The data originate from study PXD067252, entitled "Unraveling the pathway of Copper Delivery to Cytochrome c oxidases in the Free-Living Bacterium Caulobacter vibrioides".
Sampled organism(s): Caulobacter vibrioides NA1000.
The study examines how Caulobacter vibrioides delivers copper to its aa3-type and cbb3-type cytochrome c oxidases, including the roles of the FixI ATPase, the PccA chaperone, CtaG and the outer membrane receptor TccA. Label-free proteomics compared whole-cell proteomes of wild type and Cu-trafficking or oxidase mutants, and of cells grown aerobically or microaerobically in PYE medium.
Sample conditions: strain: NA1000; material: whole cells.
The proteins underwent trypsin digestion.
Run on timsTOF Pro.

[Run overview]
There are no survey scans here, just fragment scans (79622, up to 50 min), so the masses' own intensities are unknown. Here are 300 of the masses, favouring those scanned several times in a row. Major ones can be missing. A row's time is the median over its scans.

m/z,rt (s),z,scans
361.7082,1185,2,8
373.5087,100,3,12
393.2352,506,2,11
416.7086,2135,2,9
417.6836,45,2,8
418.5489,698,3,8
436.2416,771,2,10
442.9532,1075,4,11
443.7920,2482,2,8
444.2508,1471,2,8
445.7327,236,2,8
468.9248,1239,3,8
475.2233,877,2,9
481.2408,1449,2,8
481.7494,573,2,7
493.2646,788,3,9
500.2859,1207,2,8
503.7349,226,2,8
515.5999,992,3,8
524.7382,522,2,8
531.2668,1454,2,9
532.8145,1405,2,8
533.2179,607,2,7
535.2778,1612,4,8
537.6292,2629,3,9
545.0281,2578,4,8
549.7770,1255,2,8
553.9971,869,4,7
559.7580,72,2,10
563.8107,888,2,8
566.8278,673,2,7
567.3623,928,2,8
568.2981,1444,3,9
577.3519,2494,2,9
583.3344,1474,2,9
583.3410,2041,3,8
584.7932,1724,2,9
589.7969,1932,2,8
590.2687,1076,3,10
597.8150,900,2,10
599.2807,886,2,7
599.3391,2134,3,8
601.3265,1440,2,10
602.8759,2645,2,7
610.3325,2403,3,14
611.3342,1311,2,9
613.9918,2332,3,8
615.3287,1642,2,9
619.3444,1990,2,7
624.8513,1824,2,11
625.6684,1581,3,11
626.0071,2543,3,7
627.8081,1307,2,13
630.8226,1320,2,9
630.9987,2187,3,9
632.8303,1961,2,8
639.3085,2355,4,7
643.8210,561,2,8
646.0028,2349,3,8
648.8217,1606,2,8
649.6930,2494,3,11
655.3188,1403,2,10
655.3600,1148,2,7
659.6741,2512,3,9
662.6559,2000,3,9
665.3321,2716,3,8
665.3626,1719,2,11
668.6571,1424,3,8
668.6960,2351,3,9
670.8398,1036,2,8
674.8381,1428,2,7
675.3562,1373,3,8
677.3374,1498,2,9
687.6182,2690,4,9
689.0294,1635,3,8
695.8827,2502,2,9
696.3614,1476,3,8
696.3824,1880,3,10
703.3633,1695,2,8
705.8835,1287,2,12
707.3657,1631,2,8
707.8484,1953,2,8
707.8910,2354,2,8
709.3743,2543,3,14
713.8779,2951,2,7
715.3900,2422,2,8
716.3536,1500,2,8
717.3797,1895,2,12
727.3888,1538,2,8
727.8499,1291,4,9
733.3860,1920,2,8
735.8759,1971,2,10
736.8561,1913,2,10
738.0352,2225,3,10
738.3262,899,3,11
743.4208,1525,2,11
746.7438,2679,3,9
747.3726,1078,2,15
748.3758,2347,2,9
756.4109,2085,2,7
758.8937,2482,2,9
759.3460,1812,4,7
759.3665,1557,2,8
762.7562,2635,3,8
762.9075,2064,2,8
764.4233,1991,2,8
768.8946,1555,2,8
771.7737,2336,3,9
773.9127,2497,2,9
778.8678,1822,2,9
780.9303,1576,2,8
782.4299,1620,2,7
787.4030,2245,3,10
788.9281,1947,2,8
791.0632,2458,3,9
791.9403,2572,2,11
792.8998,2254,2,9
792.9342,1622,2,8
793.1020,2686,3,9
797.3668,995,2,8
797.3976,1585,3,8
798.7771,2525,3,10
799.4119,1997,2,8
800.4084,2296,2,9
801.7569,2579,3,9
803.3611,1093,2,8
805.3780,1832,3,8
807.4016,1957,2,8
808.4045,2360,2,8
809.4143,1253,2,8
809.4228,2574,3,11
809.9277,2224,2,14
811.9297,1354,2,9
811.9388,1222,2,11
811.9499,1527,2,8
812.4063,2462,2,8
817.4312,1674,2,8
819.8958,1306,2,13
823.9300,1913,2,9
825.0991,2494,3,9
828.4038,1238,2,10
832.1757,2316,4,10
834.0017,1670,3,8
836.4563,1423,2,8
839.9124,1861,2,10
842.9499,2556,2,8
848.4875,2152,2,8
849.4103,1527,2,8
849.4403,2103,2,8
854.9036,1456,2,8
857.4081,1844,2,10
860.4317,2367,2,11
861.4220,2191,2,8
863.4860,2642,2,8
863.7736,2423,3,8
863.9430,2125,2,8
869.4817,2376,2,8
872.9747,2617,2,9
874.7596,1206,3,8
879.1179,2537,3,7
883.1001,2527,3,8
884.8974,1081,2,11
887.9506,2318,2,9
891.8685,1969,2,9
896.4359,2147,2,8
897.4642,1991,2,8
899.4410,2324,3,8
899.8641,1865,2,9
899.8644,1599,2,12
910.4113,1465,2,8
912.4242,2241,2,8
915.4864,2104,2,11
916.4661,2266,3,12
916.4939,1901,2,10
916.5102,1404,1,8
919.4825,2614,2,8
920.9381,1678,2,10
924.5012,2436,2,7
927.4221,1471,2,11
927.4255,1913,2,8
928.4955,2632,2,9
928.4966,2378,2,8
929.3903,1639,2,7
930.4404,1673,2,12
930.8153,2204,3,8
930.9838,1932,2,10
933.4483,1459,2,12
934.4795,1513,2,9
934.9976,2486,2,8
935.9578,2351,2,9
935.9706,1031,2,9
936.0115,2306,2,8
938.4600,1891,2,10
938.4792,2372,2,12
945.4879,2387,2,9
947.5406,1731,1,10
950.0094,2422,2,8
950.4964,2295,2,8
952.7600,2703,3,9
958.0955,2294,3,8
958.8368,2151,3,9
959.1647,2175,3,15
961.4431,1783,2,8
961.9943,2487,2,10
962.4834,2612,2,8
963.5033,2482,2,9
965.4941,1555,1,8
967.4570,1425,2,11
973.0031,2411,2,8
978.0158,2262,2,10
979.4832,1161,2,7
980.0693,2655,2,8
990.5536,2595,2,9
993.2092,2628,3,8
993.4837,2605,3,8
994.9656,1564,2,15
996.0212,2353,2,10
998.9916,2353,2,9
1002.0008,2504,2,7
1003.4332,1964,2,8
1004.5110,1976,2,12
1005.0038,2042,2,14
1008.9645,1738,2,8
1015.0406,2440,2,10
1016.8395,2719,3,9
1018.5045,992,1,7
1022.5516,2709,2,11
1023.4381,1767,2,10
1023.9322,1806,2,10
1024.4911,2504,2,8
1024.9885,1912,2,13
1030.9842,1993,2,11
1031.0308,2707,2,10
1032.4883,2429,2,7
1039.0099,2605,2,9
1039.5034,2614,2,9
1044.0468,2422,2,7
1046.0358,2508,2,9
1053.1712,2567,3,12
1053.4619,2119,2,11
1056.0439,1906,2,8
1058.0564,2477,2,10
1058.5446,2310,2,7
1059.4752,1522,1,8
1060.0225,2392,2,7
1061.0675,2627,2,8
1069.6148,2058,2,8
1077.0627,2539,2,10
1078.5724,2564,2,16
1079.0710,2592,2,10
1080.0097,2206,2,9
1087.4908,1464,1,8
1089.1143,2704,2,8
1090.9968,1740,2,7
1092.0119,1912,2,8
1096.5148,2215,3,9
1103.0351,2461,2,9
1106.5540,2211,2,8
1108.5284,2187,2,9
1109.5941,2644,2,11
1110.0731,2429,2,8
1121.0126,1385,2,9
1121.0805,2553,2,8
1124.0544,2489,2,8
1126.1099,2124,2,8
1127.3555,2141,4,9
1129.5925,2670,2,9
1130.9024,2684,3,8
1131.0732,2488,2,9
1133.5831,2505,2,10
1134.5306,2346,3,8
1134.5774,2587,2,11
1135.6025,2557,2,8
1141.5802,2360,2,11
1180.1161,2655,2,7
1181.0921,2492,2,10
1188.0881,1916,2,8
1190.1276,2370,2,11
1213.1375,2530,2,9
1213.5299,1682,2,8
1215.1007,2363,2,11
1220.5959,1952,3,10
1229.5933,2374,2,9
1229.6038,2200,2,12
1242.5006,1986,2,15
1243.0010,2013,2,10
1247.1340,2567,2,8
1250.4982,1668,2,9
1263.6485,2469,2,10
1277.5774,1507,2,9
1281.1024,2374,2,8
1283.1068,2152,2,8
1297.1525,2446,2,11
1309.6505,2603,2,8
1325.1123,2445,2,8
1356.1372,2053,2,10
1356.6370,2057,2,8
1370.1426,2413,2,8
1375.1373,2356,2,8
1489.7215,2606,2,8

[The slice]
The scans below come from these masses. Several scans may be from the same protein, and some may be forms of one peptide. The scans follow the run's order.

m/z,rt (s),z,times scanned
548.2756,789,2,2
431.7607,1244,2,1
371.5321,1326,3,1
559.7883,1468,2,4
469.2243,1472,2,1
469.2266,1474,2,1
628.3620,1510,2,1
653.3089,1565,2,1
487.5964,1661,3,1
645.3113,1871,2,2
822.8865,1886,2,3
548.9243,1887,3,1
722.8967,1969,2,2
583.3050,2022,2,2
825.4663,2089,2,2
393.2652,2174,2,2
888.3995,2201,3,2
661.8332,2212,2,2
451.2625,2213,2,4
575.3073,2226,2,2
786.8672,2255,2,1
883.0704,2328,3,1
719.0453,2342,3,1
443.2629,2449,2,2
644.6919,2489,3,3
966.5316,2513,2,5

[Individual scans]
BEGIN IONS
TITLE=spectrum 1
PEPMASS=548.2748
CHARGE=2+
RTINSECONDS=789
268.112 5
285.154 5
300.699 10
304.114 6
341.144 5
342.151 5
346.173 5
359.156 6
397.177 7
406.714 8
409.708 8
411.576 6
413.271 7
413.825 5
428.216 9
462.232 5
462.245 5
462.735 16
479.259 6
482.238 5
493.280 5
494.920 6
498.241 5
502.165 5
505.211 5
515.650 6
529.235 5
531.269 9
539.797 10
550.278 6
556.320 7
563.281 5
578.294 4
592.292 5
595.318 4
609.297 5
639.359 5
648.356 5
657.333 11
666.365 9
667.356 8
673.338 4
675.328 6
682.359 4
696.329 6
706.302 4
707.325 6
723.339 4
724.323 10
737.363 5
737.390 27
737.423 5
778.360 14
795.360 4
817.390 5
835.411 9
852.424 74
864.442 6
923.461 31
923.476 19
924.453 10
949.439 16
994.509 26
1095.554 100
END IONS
Ions assigned:
ion	m/z
y4	595.318
y5 +A	666.365
y6 +A	737.390
y7 +D	852.424
y8 +A	923.461
y8(2+)	462.232
y9 +A	994.509
b4	359.156
b7 +AAR	657.333
b9 +YE	949.439
y4-NH3	578.294
y5-H2O	648.356
y7-NH3	835.411
b4-H2O	341.144
int AARY	462.245
Best candidate: TAADAARYEK (99%)

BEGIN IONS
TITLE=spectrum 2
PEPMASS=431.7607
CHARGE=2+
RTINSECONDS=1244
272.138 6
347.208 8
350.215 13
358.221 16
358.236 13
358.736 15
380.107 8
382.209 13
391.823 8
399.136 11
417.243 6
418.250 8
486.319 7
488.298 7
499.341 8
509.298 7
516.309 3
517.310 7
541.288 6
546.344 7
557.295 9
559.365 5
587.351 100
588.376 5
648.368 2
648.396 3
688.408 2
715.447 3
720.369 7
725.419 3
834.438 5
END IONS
Ions assigned:
ion	m/z
y3 +IER	417.243
y4 +V	516.309
y5 +A	587.351
y6 +K	715.447
y6(2+)	358.221
b3 +FKA	347.208
b5 +VI	559.365
b6 +E	688.408
Best candidate: FKAVIER (99%)

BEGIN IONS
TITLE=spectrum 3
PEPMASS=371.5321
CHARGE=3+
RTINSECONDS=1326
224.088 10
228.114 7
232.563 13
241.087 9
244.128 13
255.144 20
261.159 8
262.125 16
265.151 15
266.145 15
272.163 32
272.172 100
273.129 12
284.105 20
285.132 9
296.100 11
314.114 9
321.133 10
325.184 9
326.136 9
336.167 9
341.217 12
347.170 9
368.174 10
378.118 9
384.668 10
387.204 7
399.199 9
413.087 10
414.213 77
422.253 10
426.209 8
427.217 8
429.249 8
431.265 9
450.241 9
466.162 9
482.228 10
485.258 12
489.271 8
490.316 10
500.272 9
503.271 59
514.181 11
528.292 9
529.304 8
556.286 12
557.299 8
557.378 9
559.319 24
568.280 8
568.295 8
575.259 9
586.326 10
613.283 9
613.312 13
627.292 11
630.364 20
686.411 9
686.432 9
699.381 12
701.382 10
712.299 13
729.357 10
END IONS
Ions assigned:
ion	m/z
y2 +PR	272.172
y3 +D	387.204
y5 +GL	557.299
y7 +AA	699.381
b3 +LYH	414.213
b4 +A	485.258
b5 +A	556.286
b6 +G	613.312
y2-NH3	255.144
a5	528.292
Best candidate: LYHAAGLDPR (99%)

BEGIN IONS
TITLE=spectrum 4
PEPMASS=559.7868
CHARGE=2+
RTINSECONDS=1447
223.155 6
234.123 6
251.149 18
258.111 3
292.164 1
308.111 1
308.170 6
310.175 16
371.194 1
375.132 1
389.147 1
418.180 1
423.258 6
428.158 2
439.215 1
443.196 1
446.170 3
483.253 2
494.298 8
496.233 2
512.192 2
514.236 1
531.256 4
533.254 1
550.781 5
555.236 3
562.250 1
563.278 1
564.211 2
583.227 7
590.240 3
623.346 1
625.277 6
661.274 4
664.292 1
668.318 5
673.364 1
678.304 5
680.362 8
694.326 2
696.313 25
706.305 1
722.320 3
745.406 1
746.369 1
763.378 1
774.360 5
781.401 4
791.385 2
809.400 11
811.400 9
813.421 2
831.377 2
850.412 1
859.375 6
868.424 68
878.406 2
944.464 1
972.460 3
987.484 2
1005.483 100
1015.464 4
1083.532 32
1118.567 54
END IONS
Ions assigned:
ion	m/z
y2 +YK	310.175
y3 +L	423.258
y4 +A	494.298
y5 +E	623.346
y6 +G	680.362
y7 +M	811.400
y8 +G	868.424
y9 +H	1005.483
b2 +LH	251.149
b3 +G	308.170
b4 +M	439.215
b5 +G	496.233
b6 +E	625.277
b7 +A	696.313
b8 +L	809.400
b9 +Y	972.460
y2-H2O	292.164
y8-H2O	850.412
y9-H2O	987.484
b7-H2O	678.304
b8-H2O	791.385
a2	223.155
a7	668.318
a8	781.401
a9	944.464
prec-H2O(2+)	550.781
prec	1118.567
int GEA	258.111
int GEAL	371.194
int GMGE	375.132
int MGEA	389.147
Best candidate: LHGMGEALYK (99%)

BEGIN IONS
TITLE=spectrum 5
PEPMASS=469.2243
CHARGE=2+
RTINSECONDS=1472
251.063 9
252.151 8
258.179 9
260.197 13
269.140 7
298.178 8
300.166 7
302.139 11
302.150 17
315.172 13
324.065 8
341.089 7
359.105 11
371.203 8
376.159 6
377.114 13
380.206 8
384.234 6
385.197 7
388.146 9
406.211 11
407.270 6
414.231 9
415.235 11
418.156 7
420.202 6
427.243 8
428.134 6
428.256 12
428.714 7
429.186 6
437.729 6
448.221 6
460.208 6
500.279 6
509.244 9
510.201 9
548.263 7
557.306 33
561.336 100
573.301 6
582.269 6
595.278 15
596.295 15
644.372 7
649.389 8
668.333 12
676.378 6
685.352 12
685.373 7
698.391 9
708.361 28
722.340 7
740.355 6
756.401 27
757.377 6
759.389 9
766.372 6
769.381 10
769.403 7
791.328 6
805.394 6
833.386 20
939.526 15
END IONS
Ions assigned:
ion	m/z
y2 +IK	260.197
y3 +F	407.270
y5 +PG	561.336
y6 +M(ox)	708.361
b3 +NDM(ox)	377.114
b7	791.328
y6-CH4SO	644.372
y7-H2O	805.394
b3-H2O	359.105
int PGF	302.150
int PGFI	415.235
Best candidate: NDM(ox)PGFIK (98%)

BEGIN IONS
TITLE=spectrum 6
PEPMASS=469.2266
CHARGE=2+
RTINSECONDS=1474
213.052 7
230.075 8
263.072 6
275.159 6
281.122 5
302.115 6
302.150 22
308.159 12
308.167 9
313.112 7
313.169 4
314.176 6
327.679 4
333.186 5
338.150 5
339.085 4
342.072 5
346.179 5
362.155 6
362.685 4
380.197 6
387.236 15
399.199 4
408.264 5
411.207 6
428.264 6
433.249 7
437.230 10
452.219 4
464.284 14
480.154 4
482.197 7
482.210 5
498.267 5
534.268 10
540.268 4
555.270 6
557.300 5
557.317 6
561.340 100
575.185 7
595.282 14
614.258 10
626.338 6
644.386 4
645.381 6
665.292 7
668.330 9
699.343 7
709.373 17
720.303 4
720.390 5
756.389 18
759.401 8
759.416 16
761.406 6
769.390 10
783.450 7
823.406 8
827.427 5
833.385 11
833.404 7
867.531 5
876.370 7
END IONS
Ions assigned:
ion	m/z
y4	464.284
y5 +P	561.340
y7 +DM(ox)	823.406
b2 +ND	230.075
y6-NH3(2+)	346.179
y7-CH4SO	759.401
b2-NH3	213.052
b3-CH4SO	313.112
b6-CH4SO	614.258
prec-CH4SO(2+)	437.230
int M(ox)PG	302.115
int PGF	302.150
Best candidate: NDM(ox)PGFIK (98%)

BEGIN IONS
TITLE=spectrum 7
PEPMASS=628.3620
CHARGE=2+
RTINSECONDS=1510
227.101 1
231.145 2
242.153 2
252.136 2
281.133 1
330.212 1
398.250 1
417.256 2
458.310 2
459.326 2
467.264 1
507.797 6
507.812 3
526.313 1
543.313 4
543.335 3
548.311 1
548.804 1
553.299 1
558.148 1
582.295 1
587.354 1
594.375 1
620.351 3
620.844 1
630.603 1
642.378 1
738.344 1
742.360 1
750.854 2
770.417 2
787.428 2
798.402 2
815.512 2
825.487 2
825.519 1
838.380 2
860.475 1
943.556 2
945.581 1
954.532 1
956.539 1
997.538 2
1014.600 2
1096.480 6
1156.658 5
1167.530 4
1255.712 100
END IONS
Ions assigned:
ion	m/z
y4	458.310
y5 +E	587.354
y7 +EA	787.428
y9(2+) +RA	507.797
b3 +AAV	242.153
b4 +R	398.250
b8	798.402
y7-NH3	770.417
y9-NH3	997.538
y10-H2O(2+)	548.311
y10-NH3(2+)	548.804
prec	1255.712
Best candidate: AAVRAEAEALVR (90%)

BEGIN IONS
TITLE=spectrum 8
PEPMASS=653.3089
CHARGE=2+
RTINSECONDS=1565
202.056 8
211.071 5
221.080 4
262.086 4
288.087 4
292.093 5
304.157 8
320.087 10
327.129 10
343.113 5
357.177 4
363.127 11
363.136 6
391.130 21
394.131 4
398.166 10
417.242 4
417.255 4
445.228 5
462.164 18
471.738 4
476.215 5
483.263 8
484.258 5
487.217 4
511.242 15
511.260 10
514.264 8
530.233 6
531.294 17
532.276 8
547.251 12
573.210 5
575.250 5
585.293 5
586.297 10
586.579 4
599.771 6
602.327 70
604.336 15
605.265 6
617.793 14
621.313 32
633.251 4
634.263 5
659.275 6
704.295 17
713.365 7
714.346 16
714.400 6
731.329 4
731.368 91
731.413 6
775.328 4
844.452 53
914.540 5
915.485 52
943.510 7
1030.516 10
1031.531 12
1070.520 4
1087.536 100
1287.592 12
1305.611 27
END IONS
Ions assigned:
ion	m/z
y2 +ER	304.157
y3 +I	417.242
y4 +N	531.294
y5 +A	602.327
y6 +E	731.368
y7 +L	844.452
y8 +A	915.485
y9 +D	1030.516
y10 +G	1087.536
y11(2+) +M(ox)	617.793
b4	391.130
b5 +A	462.164
b6 +L	575.250
b7 +E	704.295
b8 +A	775.328
y4-NH3	514.264
y5-NH3	585.293
y6-H2O	713.365
y6-NH3	714.346
y6-H2O(2+)	357.177
y10-NH3	1070.520
b4-CH4SO	327.129
b5-CH4SO	398.166
a4	363.136
a6	547.251
prec-CH4SO(2+)	621.313
prec	1305.611
Best candidate: AM(ox)GDALEANIER (99%)

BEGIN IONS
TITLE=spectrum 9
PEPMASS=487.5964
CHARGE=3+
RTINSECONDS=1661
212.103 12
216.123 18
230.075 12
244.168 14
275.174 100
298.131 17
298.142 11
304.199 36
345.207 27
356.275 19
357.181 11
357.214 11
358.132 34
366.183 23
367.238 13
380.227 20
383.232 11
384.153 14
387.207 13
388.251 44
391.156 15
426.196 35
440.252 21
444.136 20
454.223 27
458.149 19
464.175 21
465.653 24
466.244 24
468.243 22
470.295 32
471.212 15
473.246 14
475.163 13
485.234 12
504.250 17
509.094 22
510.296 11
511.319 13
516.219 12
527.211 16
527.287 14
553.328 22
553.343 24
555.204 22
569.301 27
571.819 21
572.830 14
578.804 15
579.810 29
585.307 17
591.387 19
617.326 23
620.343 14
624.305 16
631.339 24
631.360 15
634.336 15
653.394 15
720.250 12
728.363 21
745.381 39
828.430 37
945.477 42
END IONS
Ions assigned:
ion	m/z
y3 +AGK	275.174
y4 +L	388.251
y6 +DQ	631.339
y7 +N	745.381
b4	470.295
b5 +M(ox)	617.326
b8 +VND	945.477
b8(2+)	473.246
y7-NH3	728.363
b5-CH4SO	553.328
b10-NH3(2+)	585.307
int KID	357.214
int NDQ	358.132
int KIDM(ox)	504.250
Best candidate: LKIDM(ox)VNDQLAGK (99%)

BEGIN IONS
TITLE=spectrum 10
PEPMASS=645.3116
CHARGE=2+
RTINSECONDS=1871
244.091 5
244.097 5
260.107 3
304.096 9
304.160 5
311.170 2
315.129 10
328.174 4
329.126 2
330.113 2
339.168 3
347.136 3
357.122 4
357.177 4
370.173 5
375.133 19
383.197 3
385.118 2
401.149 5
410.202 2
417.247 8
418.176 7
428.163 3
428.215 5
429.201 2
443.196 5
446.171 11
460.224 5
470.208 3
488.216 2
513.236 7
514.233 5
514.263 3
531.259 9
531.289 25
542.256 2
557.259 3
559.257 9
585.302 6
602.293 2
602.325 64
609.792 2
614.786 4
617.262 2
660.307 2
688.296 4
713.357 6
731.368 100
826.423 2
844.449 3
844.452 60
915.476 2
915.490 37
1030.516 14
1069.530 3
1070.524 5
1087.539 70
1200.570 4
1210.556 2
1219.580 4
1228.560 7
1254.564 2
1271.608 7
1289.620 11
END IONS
Compared with scan 8, this peptide measures about 15.99 Da lighter. Shared peaks include scan 8's y3, y4, y5, y6, y7, y8, y9 and y10. Shifted by that mass, divided by the ion's charge: that scan's b4 to 375.133, b5 to 446.171, b6 to 559.257, b7 to 688.296, y11(2+) to 609.792.
Ions assigned:
ion	m/z
y2 +ER	304.160
y3 +I	417.247
y4 +N	531.289
y5 +A	602.325
y6 +E	731.368
y7 +L	844.452
y8 +A	915.490
y9 +D	1030.516
y10 +G	1087.539
y11(2+) +M	609.792
b3 +AMG	260.107
b4 +D	375.133
b5 +A	446.171
b6 +L	559.257
b7 +E	688.296
y4-NH3	514.263
y5-NH3	585.302
y6-H2O	713.357
y10-H2O	1069.530
y11-H2O	1200.570
b4-H2O	357.122
b5-H2O	428.163
a4	347.136
a5	418.176
a6	531.259
a7	660.307
prec	1289.620
int GDA	244.091
int MGD	304.096
int EAN	315.129
int NIE-H2O	339.168
int NIE	357.177
int LEAN	428.215
int DALE	429.201
Best candidate: AMGDALEANIER (99%)

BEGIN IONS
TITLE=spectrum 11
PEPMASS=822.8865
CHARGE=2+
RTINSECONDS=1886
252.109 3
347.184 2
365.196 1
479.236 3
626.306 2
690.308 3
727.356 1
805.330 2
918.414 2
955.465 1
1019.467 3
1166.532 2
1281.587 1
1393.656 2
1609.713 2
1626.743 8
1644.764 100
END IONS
Ions assigned:
ion	m/z
y6	690.308
y7 +D	805.330
y8 +I	918.414
y9 +T	1019.467
y10 +F	1166.532
y12 +LN	1393.656
b2 +HN	252.109
b3 +L	365.196
b4 +N	479.236
b5 +F	626.306
b6 +T	727.356
b8 +ID	955.465
b3-H2O	347.184
prec	1644.764
Best candidate: HNLNFTIDAEEADR (99%)

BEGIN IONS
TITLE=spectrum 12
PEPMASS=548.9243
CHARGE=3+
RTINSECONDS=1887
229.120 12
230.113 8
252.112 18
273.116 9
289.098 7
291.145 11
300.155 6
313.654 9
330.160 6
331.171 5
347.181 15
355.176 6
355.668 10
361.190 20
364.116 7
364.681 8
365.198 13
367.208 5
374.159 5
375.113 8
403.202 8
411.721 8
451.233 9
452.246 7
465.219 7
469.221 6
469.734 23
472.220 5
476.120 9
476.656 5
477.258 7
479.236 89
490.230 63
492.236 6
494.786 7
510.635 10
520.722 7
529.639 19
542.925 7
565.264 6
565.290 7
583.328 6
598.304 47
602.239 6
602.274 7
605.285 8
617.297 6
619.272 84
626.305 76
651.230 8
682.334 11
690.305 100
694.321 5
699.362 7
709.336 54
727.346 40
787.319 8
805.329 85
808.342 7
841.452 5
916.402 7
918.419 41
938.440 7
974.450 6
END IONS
Same neutral mass as scan 11, in a different charge state and at about the same time. The peaks in common include that scan's b2, b3, b4, b5, b6, y6, y7 and y8.
Ions assigned:
ion	m/z
y3 +ADR	361.190
y4 +E	490.230
y5 +E	619.272
y6 +A	690.305
y7 +D	805.329
y8 +I	918.419
b2 +HN	252.112
b3 +L	365.198
b4 +N	479.236
b5 +F	626.305
b5(2+)	313.654
b6 +T	727.346
y2-NH3	273.116
y4-H2O	472.220
y5-NH3	602.239
y7-H2O	787.319
b3-H2O	347.181
b6-H2O	709.336
b6-H2O(2+)	355.176
b6-NH3(2+)	355.668
b7-H2O(2+)	411.721
b8-NH3	938.440
b8-H2O(2+)	469.221
a6	699.362
prec-H2O(3+)	542.925
int ID	229.120
int IDA	300.155
Best candidate: HNLNFTIDAEEADR (99%)

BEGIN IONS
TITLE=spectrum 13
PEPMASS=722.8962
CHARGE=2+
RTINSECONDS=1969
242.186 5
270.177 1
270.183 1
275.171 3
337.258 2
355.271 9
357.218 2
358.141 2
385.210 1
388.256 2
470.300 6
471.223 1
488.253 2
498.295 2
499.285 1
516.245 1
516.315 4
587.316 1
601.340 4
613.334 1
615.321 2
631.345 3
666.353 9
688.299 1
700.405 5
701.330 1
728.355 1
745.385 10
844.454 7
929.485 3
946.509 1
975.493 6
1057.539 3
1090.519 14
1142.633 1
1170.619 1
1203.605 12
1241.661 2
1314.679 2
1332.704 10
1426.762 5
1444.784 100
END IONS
Relative to scan 9, the neutral mass is about 15.99 Da lighter. The peaks in common include scan 9's b4, y3, y4, y6 and y7. Moved by the same mass: scan 9's b5 to 601.340, b8 to 929.485.
Ions assigned:
ion	m/z
y3 +AGK	275.171
y4 +L	388.256
y5 +Q	516.315
y6 +D	631.345
y7 +N	745.385
y8 +V	844.454
y9 +M	975.493
y9(2+)	488.253
y10 +D	1090.519
y11 +I	1203.605
y12(2+) +K	666.353
b2 +LK	242.186
b3 +I	355.271
b4 +D	470.300
b5 +M	601.340
b6 +V	700.405
b8 +ND	929.485
b9 +Q	1057.539
b10 +L	1170.619
b11 +A	1241.661
y5-NH3	499.285
y6-H2O	613.334
y7-NH3	728.355
y12-NH3	1314.679
b3-H2O	337.258
prec	1444.784
int NDQL	471.223
Best candidate: LKIDMVNDQLAGK (99%)

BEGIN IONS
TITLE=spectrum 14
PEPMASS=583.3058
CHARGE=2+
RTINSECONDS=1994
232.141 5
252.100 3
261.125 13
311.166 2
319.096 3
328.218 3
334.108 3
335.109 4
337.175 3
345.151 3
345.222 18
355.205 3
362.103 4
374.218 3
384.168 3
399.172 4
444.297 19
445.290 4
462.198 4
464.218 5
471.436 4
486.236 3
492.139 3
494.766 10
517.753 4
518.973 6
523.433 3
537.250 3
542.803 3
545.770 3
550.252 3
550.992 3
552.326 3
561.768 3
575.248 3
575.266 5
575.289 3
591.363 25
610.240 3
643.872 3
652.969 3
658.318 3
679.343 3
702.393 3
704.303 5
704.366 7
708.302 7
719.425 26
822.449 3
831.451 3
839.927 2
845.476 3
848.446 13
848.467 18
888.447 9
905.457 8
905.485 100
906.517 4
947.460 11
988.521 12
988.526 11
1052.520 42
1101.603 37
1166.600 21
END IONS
Ions assigned:
ion	m/z
y2 +GR	232.141
y3 +L	345.222
y4 +V	444.297
y5 +F	591.363
y6 +Q	719.425
y7 +E	848.467
y8 +G	905.485
y9 +M(ox)	1052.520
b2 +IM(ox)	261.125
b5 +GEQ	575.248
y6-NH3	702.393
y7-NH3	831.451
y8-NH3	888.447
y9-CH4SO	988.521
y9-H2O(2+)	517.753
b6-CH4SO	658.318
b6-H2O	704.303
int M(ox)GE	334.108
int GEQF	462.198
Best candidate: IM(ox)GEQFVLGR (99%)

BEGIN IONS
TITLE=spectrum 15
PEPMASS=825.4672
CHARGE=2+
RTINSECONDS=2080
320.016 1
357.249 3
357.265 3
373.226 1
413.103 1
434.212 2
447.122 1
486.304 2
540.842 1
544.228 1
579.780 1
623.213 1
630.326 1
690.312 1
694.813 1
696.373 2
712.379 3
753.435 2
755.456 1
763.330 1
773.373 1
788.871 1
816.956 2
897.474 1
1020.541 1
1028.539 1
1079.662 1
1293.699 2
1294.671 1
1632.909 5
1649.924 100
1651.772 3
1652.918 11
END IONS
Ions assigned:
ion	m/z
y3 +PLK	357.249
y10	1079.662
y13(2+) +NDN(deam)	712.379
b8	897.474
b12	1293.699
prec-NH3(2+)	816.956
prec	1649.924
Best candidate: LLNDN(deam)GLRPAVEPLK (30%) or LLN(deam)DNGLRPAVEPLK (10%)
These differ only in where the modification sits.

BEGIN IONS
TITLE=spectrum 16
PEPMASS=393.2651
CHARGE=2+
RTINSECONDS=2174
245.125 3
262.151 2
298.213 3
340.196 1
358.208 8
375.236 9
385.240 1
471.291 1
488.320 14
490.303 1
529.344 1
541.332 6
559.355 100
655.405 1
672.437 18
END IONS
Ions assigned:
ion	m/z
y2 +SR	262.151
y3 +L	375.236
y4 +L	488.320
y5 +A	559.355
y6 +I	672.437
b3 +LIA	298.213
y2-NH3	245.125
y3-NH3	358.208
y4-NH3	471.291
Best candidate: LIALLSR (50%) or LIAILSR (50%)
The I/L forms fit the peaks equally well.

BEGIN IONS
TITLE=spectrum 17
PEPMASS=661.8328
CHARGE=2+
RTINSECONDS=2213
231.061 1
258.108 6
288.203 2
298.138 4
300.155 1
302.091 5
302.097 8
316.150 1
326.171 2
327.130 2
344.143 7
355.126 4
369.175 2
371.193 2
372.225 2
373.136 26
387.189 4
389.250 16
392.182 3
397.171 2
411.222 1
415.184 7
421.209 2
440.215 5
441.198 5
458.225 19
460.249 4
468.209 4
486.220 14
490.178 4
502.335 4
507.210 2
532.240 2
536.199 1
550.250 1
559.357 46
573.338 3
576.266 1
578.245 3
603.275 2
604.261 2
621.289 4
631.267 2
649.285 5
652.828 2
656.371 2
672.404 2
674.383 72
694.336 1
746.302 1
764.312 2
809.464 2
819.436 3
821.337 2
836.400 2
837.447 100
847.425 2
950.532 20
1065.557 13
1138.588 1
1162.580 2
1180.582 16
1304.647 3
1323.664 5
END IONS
Ions assigned:
ion	m/z
y2 +LR	288.203
y3 +T	389.250
y4 +I	502.335
y5 +G	559.357
y6 +D	674.383
y7 +Y	837.447
y8 +L	950.532
y9 +D	1065.557
y10 +D	1180.582
b3 +AAD	258.108
b4 +D	373.136
b5 +L	486.220
b6 +Y	649.285
b7 +D	764.312
b8 +G	821.337
y3-NH3	372.225
y6-H2O	656.371
y7-H2O	819.436
y10-H2O	1162.580
b4-H2O	355.126
b5-H2O	468.209
b6-H2O	631.267
b7-H2O	746.302
a5	458.225
a6	621.289
prec-H2O(2+)	652.828
int DD	231.061
int ADD	302.097
int DDL	344.143
int DGIT	387.189
int DLY	392.182
int ADDL	415.184
int DDLY	507.210
Best candidate: AADDLYDGITLR (99%)

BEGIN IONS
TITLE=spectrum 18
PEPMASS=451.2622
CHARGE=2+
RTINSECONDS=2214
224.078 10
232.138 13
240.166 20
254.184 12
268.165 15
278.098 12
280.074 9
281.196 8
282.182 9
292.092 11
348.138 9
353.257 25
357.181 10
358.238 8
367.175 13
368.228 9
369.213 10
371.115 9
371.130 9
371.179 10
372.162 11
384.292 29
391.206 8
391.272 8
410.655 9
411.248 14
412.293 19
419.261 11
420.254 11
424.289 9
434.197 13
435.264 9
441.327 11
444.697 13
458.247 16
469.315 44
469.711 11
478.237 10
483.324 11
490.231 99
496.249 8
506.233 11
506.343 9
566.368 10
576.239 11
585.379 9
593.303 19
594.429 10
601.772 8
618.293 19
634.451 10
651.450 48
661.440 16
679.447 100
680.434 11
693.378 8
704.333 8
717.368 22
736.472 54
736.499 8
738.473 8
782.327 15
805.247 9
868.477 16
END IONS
Ions assigned:
ion	m/z
y5	490.231
b4	412.293
b5 +G	469.315
b6 +P	566.368
b7 +L	679.447
b8 +G	736.472
y4-CH4SO	369.213
b3-H2O	281.196
b3-NH3	282.182
b7-H2O	661.440
prec-CH4SO(2+)	419.261
int LGP	268.165
Best candidate: KGLLGPLGM(ox) (99%)

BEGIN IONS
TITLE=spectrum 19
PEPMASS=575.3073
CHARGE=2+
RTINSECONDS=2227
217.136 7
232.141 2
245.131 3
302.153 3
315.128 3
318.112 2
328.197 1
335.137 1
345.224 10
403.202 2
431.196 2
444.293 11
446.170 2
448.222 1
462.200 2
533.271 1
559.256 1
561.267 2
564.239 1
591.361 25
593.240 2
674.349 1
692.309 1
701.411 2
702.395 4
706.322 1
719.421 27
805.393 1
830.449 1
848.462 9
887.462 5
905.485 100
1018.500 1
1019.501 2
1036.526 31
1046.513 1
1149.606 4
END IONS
Compared with scan 14, this peptide measures about 16.00 Da lighter. Recurring here: that scan's y2, y3, y4, y5, y6, y7 and y8. Shifted by that mass: scan 14's b2 to 245.131, b5 to 559.256, y9 to 1036.526.
Ions assigned:
ion	m/z
y2 +GR	232.141
y3 +L	345.224
y4 +V	444.293
y5 +F	591.361
y6 +Q	719.421
y7 +E	848.462
y8 +G	905.485
y9 +M	1036.526
b2 +IM	245.131
b3 +G	302.153
b4 +E	431.196
b5 +Q	559.256
b6 +F	706.322
b7 +V	805.393
y3-NH3	328.197
y6-NH3	702.395
y7-H2O	830.449
y9-NH3	1019.501
a2	217.136
a4	403.202
prec	1149.606
int GEQ	315.128
int MGE	318.112
int MGEQ	446.170
int GEQF	462.200
Best candidate: IMGEQFVLGR (99%)

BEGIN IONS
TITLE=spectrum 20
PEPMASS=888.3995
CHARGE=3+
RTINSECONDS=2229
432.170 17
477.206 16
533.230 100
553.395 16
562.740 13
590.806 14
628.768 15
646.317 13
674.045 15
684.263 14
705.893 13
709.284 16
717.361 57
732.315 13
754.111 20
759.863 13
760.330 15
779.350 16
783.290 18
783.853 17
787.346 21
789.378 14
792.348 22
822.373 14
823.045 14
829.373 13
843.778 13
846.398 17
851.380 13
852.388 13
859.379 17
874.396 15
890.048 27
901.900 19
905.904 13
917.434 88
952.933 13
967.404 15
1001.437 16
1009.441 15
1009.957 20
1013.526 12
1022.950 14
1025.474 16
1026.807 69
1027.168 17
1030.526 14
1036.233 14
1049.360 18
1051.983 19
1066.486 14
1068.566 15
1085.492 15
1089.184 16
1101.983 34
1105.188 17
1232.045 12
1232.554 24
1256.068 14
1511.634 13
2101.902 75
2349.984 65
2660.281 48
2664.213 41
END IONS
Ions assigned:
ion	m/z
y5	533.230
y6 +I	646.317
y7 +A	717.361
y8 +E	846.398
y9 +A	917.434
y16(2+)	905.904
y18(2+) +YA	1022.950
y19 +G	2101.902
y20(2+) +T	1101.983
y21 +M(ox)	2349.984
y22(2+) +L	1232.045
b14(2+)	792.348
b18(2+)	1009.441
y8-NH3	829.373
b14-NH3(2+)	783.853
b20-H2O(2+)	1085.492
int HYM	432.170
y22(2+)+i	1232.554
Best candidate: SILM(ox)TGYAHYMGNQYAEAIGDADR (99%)

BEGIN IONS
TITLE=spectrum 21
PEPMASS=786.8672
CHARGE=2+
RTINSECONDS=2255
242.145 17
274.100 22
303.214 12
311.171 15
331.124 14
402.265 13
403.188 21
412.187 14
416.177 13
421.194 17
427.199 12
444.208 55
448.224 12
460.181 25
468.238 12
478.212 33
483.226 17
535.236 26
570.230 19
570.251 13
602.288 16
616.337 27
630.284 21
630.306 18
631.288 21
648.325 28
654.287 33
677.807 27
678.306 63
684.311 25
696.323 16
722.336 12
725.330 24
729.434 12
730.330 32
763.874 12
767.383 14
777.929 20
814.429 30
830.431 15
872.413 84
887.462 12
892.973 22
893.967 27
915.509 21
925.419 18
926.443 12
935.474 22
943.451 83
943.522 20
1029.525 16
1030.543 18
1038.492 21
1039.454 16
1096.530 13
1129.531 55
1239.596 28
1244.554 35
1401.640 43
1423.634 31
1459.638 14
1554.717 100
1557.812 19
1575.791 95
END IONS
Ions assigned:
ion	m/z
y4	421.194
y5 +G	478.212
y6 +G	535.236
y7 +L	648.325
y9 +SH	872.413
y10 +A	943.451
y11 +W	1129.531
y12 +D	1244.554
y15 +GSA	1459.638
y15(2+)	730.330
b5	444.208
b6 +W	630.284
b9 +ASH	925.419
b10 +L	1038.492
b13 +GGS	1239.596
b14(2+) +D	677.807
y4-H2O	403.188
y7-H2O	630.306
y8-H2O	767.383
b4-H2O	311.171
b15-H2O	1423.634
int GSAD	331.124
int SADW	460.181
Best candidate: IGSADWASHLGGSDSL (99%)

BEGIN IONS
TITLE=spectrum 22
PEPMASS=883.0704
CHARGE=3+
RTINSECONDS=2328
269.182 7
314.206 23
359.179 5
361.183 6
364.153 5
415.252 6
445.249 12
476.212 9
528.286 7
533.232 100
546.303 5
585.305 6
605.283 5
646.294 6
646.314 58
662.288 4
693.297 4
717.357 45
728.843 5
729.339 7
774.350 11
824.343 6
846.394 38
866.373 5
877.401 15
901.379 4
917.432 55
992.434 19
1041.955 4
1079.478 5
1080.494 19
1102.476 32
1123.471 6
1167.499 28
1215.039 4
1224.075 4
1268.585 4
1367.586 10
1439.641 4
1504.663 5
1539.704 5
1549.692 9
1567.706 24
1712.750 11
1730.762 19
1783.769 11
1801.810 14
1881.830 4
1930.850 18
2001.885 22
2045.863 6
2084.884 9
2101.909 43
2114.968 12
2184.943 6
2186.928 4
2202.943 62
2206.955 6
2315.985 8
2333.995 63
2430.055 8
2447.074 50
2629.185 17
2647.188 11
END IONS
Compared with scan 20, the neutral mass is about 15.99 Da lighter. Shared peaks include that scan's y5, y6, y7, y8, y9 and y19. Moved by the same mass: that scan's y21 to 2333.995.
Ions assigned:
ion	m/z
y3 +ADR	361.183
y4 +D	476.212
y5 +G	533.232
y6 +I	646.314
y7 +A	717.357
y7(2+)	359.179
y8 +E	846.394
y9 +A	917.432
y10 +Y	1080.494
y17	1881.830
y19 +GY	2101.909
y20 +T	2202.943
y21 +M	2333.995
y21(2+)	1167.499
y22 +L	2447.074
b3 +SIL	314.206
b4 +M	445.249
b5 +T	546.303
b11	1268.585
b13 +GN	1439.641
b14 +Q	1567.706
b15 +Y	1730.762
b16 +A	1801.810
b17 +E	1930.850
b18 +A	2001.885
b19 +I	2114.968
y19-NH3	2084.884
y20-H2O	2184.943
y21-H2O	2315.985
y22-NH3	2430.055
y22-H2O(2+)	1215.039
b5-H2O	528.286
b6-H2O	585.305
b14-H2O	1549.692
b15-H2O	1712.750
b18-H2O(2+)	992.434
a14	1539.704
prec-NH3(3+)	877.401
prec	2647.188
int YAE	364.153
Best candidate: SILMTGYAHYMGNQYAEAIGDADR (99%)

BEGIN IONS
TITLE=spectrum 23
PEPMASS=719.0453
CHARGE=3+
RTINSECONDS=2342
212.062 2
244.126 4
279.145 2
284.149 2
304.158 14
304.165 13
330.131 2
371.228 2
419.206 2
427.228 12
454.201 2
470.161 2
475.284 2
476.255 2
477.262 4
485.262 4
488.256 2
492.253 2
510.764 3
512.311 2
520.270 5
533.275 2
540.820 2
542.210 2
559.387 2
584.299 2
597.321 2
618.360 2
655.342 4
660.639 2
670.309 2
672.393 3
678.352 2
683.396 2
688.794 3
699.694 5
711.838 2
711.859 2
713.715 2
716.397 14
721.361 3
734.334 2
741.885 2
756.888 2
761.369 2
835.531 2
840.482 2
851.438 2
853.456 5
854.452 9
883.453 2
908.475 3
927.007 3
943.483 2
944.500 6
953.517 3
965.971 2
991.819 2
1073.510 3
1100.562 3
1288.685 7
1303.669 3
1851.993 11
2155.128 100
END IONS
Ions assigned:
ion	m/z
y2 +ER	304.158
y6	716.397
y7 +H	853.456
y7(2+)	427.228
y17(2+)	943.483
b4	512.311
b6 +NG	683.396
b9(2+) +ANT	485.262
b17	1851.993
y14-NH3(2+)	756.888
b8-NH3	851.438
b9-H2O(2+)	476.255
b10-NH3(2+)	520.270
b13-NH3(2+)	711.859
prec	2155.128
Best candidate: RLLENGANTSFVHALLDER (90%)

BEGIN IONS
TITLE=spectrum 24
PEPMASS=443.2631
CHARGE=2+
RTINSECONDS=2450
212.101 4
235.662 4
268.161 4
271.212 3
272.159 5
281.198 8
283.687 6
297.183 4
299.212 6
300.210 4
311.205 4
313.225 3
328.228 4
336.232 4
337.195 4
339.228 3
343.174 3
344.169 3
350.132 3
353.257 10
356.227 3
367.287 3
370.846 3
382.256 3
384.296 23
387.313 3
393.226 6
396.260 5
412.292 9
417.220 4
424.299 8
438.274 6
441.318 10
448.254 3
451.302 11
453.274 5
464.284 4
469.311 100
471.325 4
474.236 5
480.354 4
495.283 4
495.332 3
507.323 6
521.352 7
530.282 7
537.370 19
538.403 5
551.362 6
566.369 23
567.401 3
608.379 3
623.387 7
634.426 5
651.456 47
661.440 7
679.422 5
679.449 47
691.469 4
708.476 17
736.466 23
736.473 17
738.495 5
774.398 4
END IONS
Relative to scan 18, the neutral mass is about 16.00 Da lighter. The peaks in common include scan 18's b4, b5, b6, b7 and b8. Shifted by that mass: scan 18's y5 to 474.236.
Ions assigned:
ion	m/z
y4	417.220
y5 +G	474.236
b3 +KGL	299.212
b4 +L	412.292
b5 +G	469.311
b6 +P	566.369
b6(2+)	283.687
b7 +L	679.449
b8 +G	736.473
b3-H2O	281.198
b5-H2O	451.302
b7-H2O	661.440
a3	271.212
a4	384.296
a5	441.318
a7	651.456
a8	708.476
Best candidate: KGLLGPLGM (99%)

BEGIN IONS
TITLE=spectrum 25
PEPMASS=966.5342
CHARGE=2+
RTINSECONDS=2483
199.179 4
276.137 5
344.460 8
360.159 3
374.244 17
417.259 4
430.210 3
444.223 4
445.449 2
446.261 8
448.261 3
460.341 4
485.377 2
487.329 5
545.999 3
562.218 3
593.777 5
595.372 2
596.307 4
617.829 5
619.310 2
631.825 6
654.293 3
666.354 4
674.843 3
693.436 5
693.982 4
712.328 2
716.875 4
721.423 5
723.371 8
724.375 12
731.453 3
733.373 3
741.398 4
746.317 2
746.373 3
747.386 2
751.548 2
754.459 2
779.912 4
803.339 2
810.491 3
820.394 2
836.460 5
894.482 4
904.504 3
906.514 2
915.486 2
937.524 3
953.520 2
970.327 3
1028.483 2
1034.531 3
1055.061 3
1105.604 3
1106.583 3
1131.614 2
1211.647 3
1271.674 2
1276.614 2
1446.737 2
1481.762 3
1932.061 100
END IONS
Ions assigned:
ion	m/z
y4	446.261
y11	1211.647
y12(2+) +H	674.843
y13(2+) +P	723.371
y14(2+) +L	779.912
b3 +LLF	374.244
b4 +L	487.329
b7 +PHD	836.460
b8 +T	937.524
y8-H2O	906.514
a2	199.179
prec	1932.061
Best candidate: LLFLPHDTADHIIEGLK (90%)

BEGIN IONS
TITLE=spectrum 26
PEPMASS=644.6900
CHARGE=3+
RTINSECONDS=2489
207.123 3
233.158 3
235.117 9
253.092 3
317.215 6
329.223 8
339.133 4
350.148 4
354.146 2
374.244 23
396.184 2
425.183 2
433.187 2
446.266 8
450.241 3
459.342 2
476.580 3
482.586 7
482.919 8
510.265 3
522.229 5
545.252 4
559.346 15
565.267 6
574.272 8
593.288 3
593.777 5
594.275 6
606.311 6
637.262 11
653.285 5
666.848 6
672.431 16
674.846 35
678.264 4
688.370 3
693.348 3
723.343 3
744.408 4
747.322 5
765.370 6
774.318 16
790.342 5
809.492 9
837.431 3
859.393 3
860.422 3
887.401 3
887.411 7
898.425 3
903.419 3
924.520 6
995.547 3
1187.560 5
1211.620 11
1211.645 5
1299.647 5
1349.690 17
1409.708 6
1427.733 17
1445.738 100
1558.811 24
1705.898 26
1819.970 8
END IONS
Same neutral mass as scan 25, in a different charge state and at about the same time. The peaks in common include scan 25's b3, y4, y11 and y12(2+).
Ions assigned:
ion	m/z
y3 +GLK	317.215
y4 +E	446.266
y5 +I	559.346
y6 +I	672.431
y7 +H	809.492
y8 +D	924.520
y9 +A	995.547
y11 +DT	1211.620
y11(2+)	606.311
y12(2+) +H	674.846
y13 +P	1445.738
y14 +L	1558.811
y15 +F	1705.898
b3 +LLF	374.244
y13-H2O	1427.733
int PH-CO	207.123
int PH	235.117
int HD	253.092
int PHD	350.148
int PHDTA	522.229
int PHDTAD	637.262
Best candidate: LLFLPHDTADHIIEGLK (99%)

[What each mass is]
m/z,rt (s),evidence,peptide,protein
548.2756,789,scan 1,TAADAARYEK,putA
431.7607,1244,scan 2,FKAVIER,bamD
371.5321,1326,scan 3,LYHAAGLDPR,putA
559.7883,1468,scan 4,LHGMGEALYK,putA
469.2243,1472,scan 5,NDM(ox)PGFIK,putA
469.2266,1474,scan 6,NDM(ox)PGFIK,putA
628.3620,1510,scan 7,AAVRAEAEALVR,putA
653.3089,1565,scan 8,AM(ox)GDALEANIER,putA
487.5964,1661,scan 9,LKIDM(ox)VNDQLAGK,bamD
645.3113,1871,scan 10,AMGDALEANIER,putA
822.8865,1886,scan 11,HNLNFTIDAEEADR,putA
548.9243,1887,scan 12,HNLNFTIDAEEADR,putA
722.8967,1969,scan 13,LKIDMVNDQLAGK,bamD
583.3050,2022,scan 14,IM(ox)GEQFVLGR,putA
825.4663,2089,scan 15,LLNDN(deam)GLRPAVEPLK (only a guess),"bamD, if the peptide is right"
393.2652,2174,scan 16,LIALLSR (I or L uncertain),putA
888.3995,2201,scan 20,SILM(ox)TGYAHYMGNQYAEAIGDADR,bamD
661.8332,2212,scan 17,AADDLYDGITLR,putA
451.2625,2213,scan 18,KGLLGPLGM(ox),bamD
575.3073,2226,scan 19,IMGEQFVLGR,putA
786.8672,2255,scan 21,IGSADWASHLGGSDSL,putA
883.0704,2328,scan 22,SILMTGYAHYMGNQYAEAIGDADR,bamD
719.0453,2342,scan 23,RLLENGANTSFVHALLDER,putA
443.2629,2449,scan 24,KGLLGPLGM,bamD
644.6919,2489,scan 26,LLFLPHDTADHIIEGLK,putA
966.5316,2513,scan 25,LLFLPHDTADHIIEGLK,putA

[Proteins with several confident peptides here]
- Scans 1, 3, 4, 5, 6, 7, 8, 10, 11, 12, 14, 16, 17, 19, 21, 23, 25 and 26: 13 peptides of Bifunctional protein PutA (putA, A0A0H3C5Q1). These scans cover residues 34-45, 98-113, 137-144, 165-174, 201-210, 271-284, 419-440, 458-476, 608-626, 726-735 and 828-844 of its 1029 residues.
- Scans 2, 9, 13, 18, 20, 22 and 24: 4 peptides of Outer membrane protein assembly factor BamD (bamD, Q9A6U9). These scans cover residues 80-103, 164-176, 197-203 and 297-305 of its 305 residues. Scan 15 may belong here too.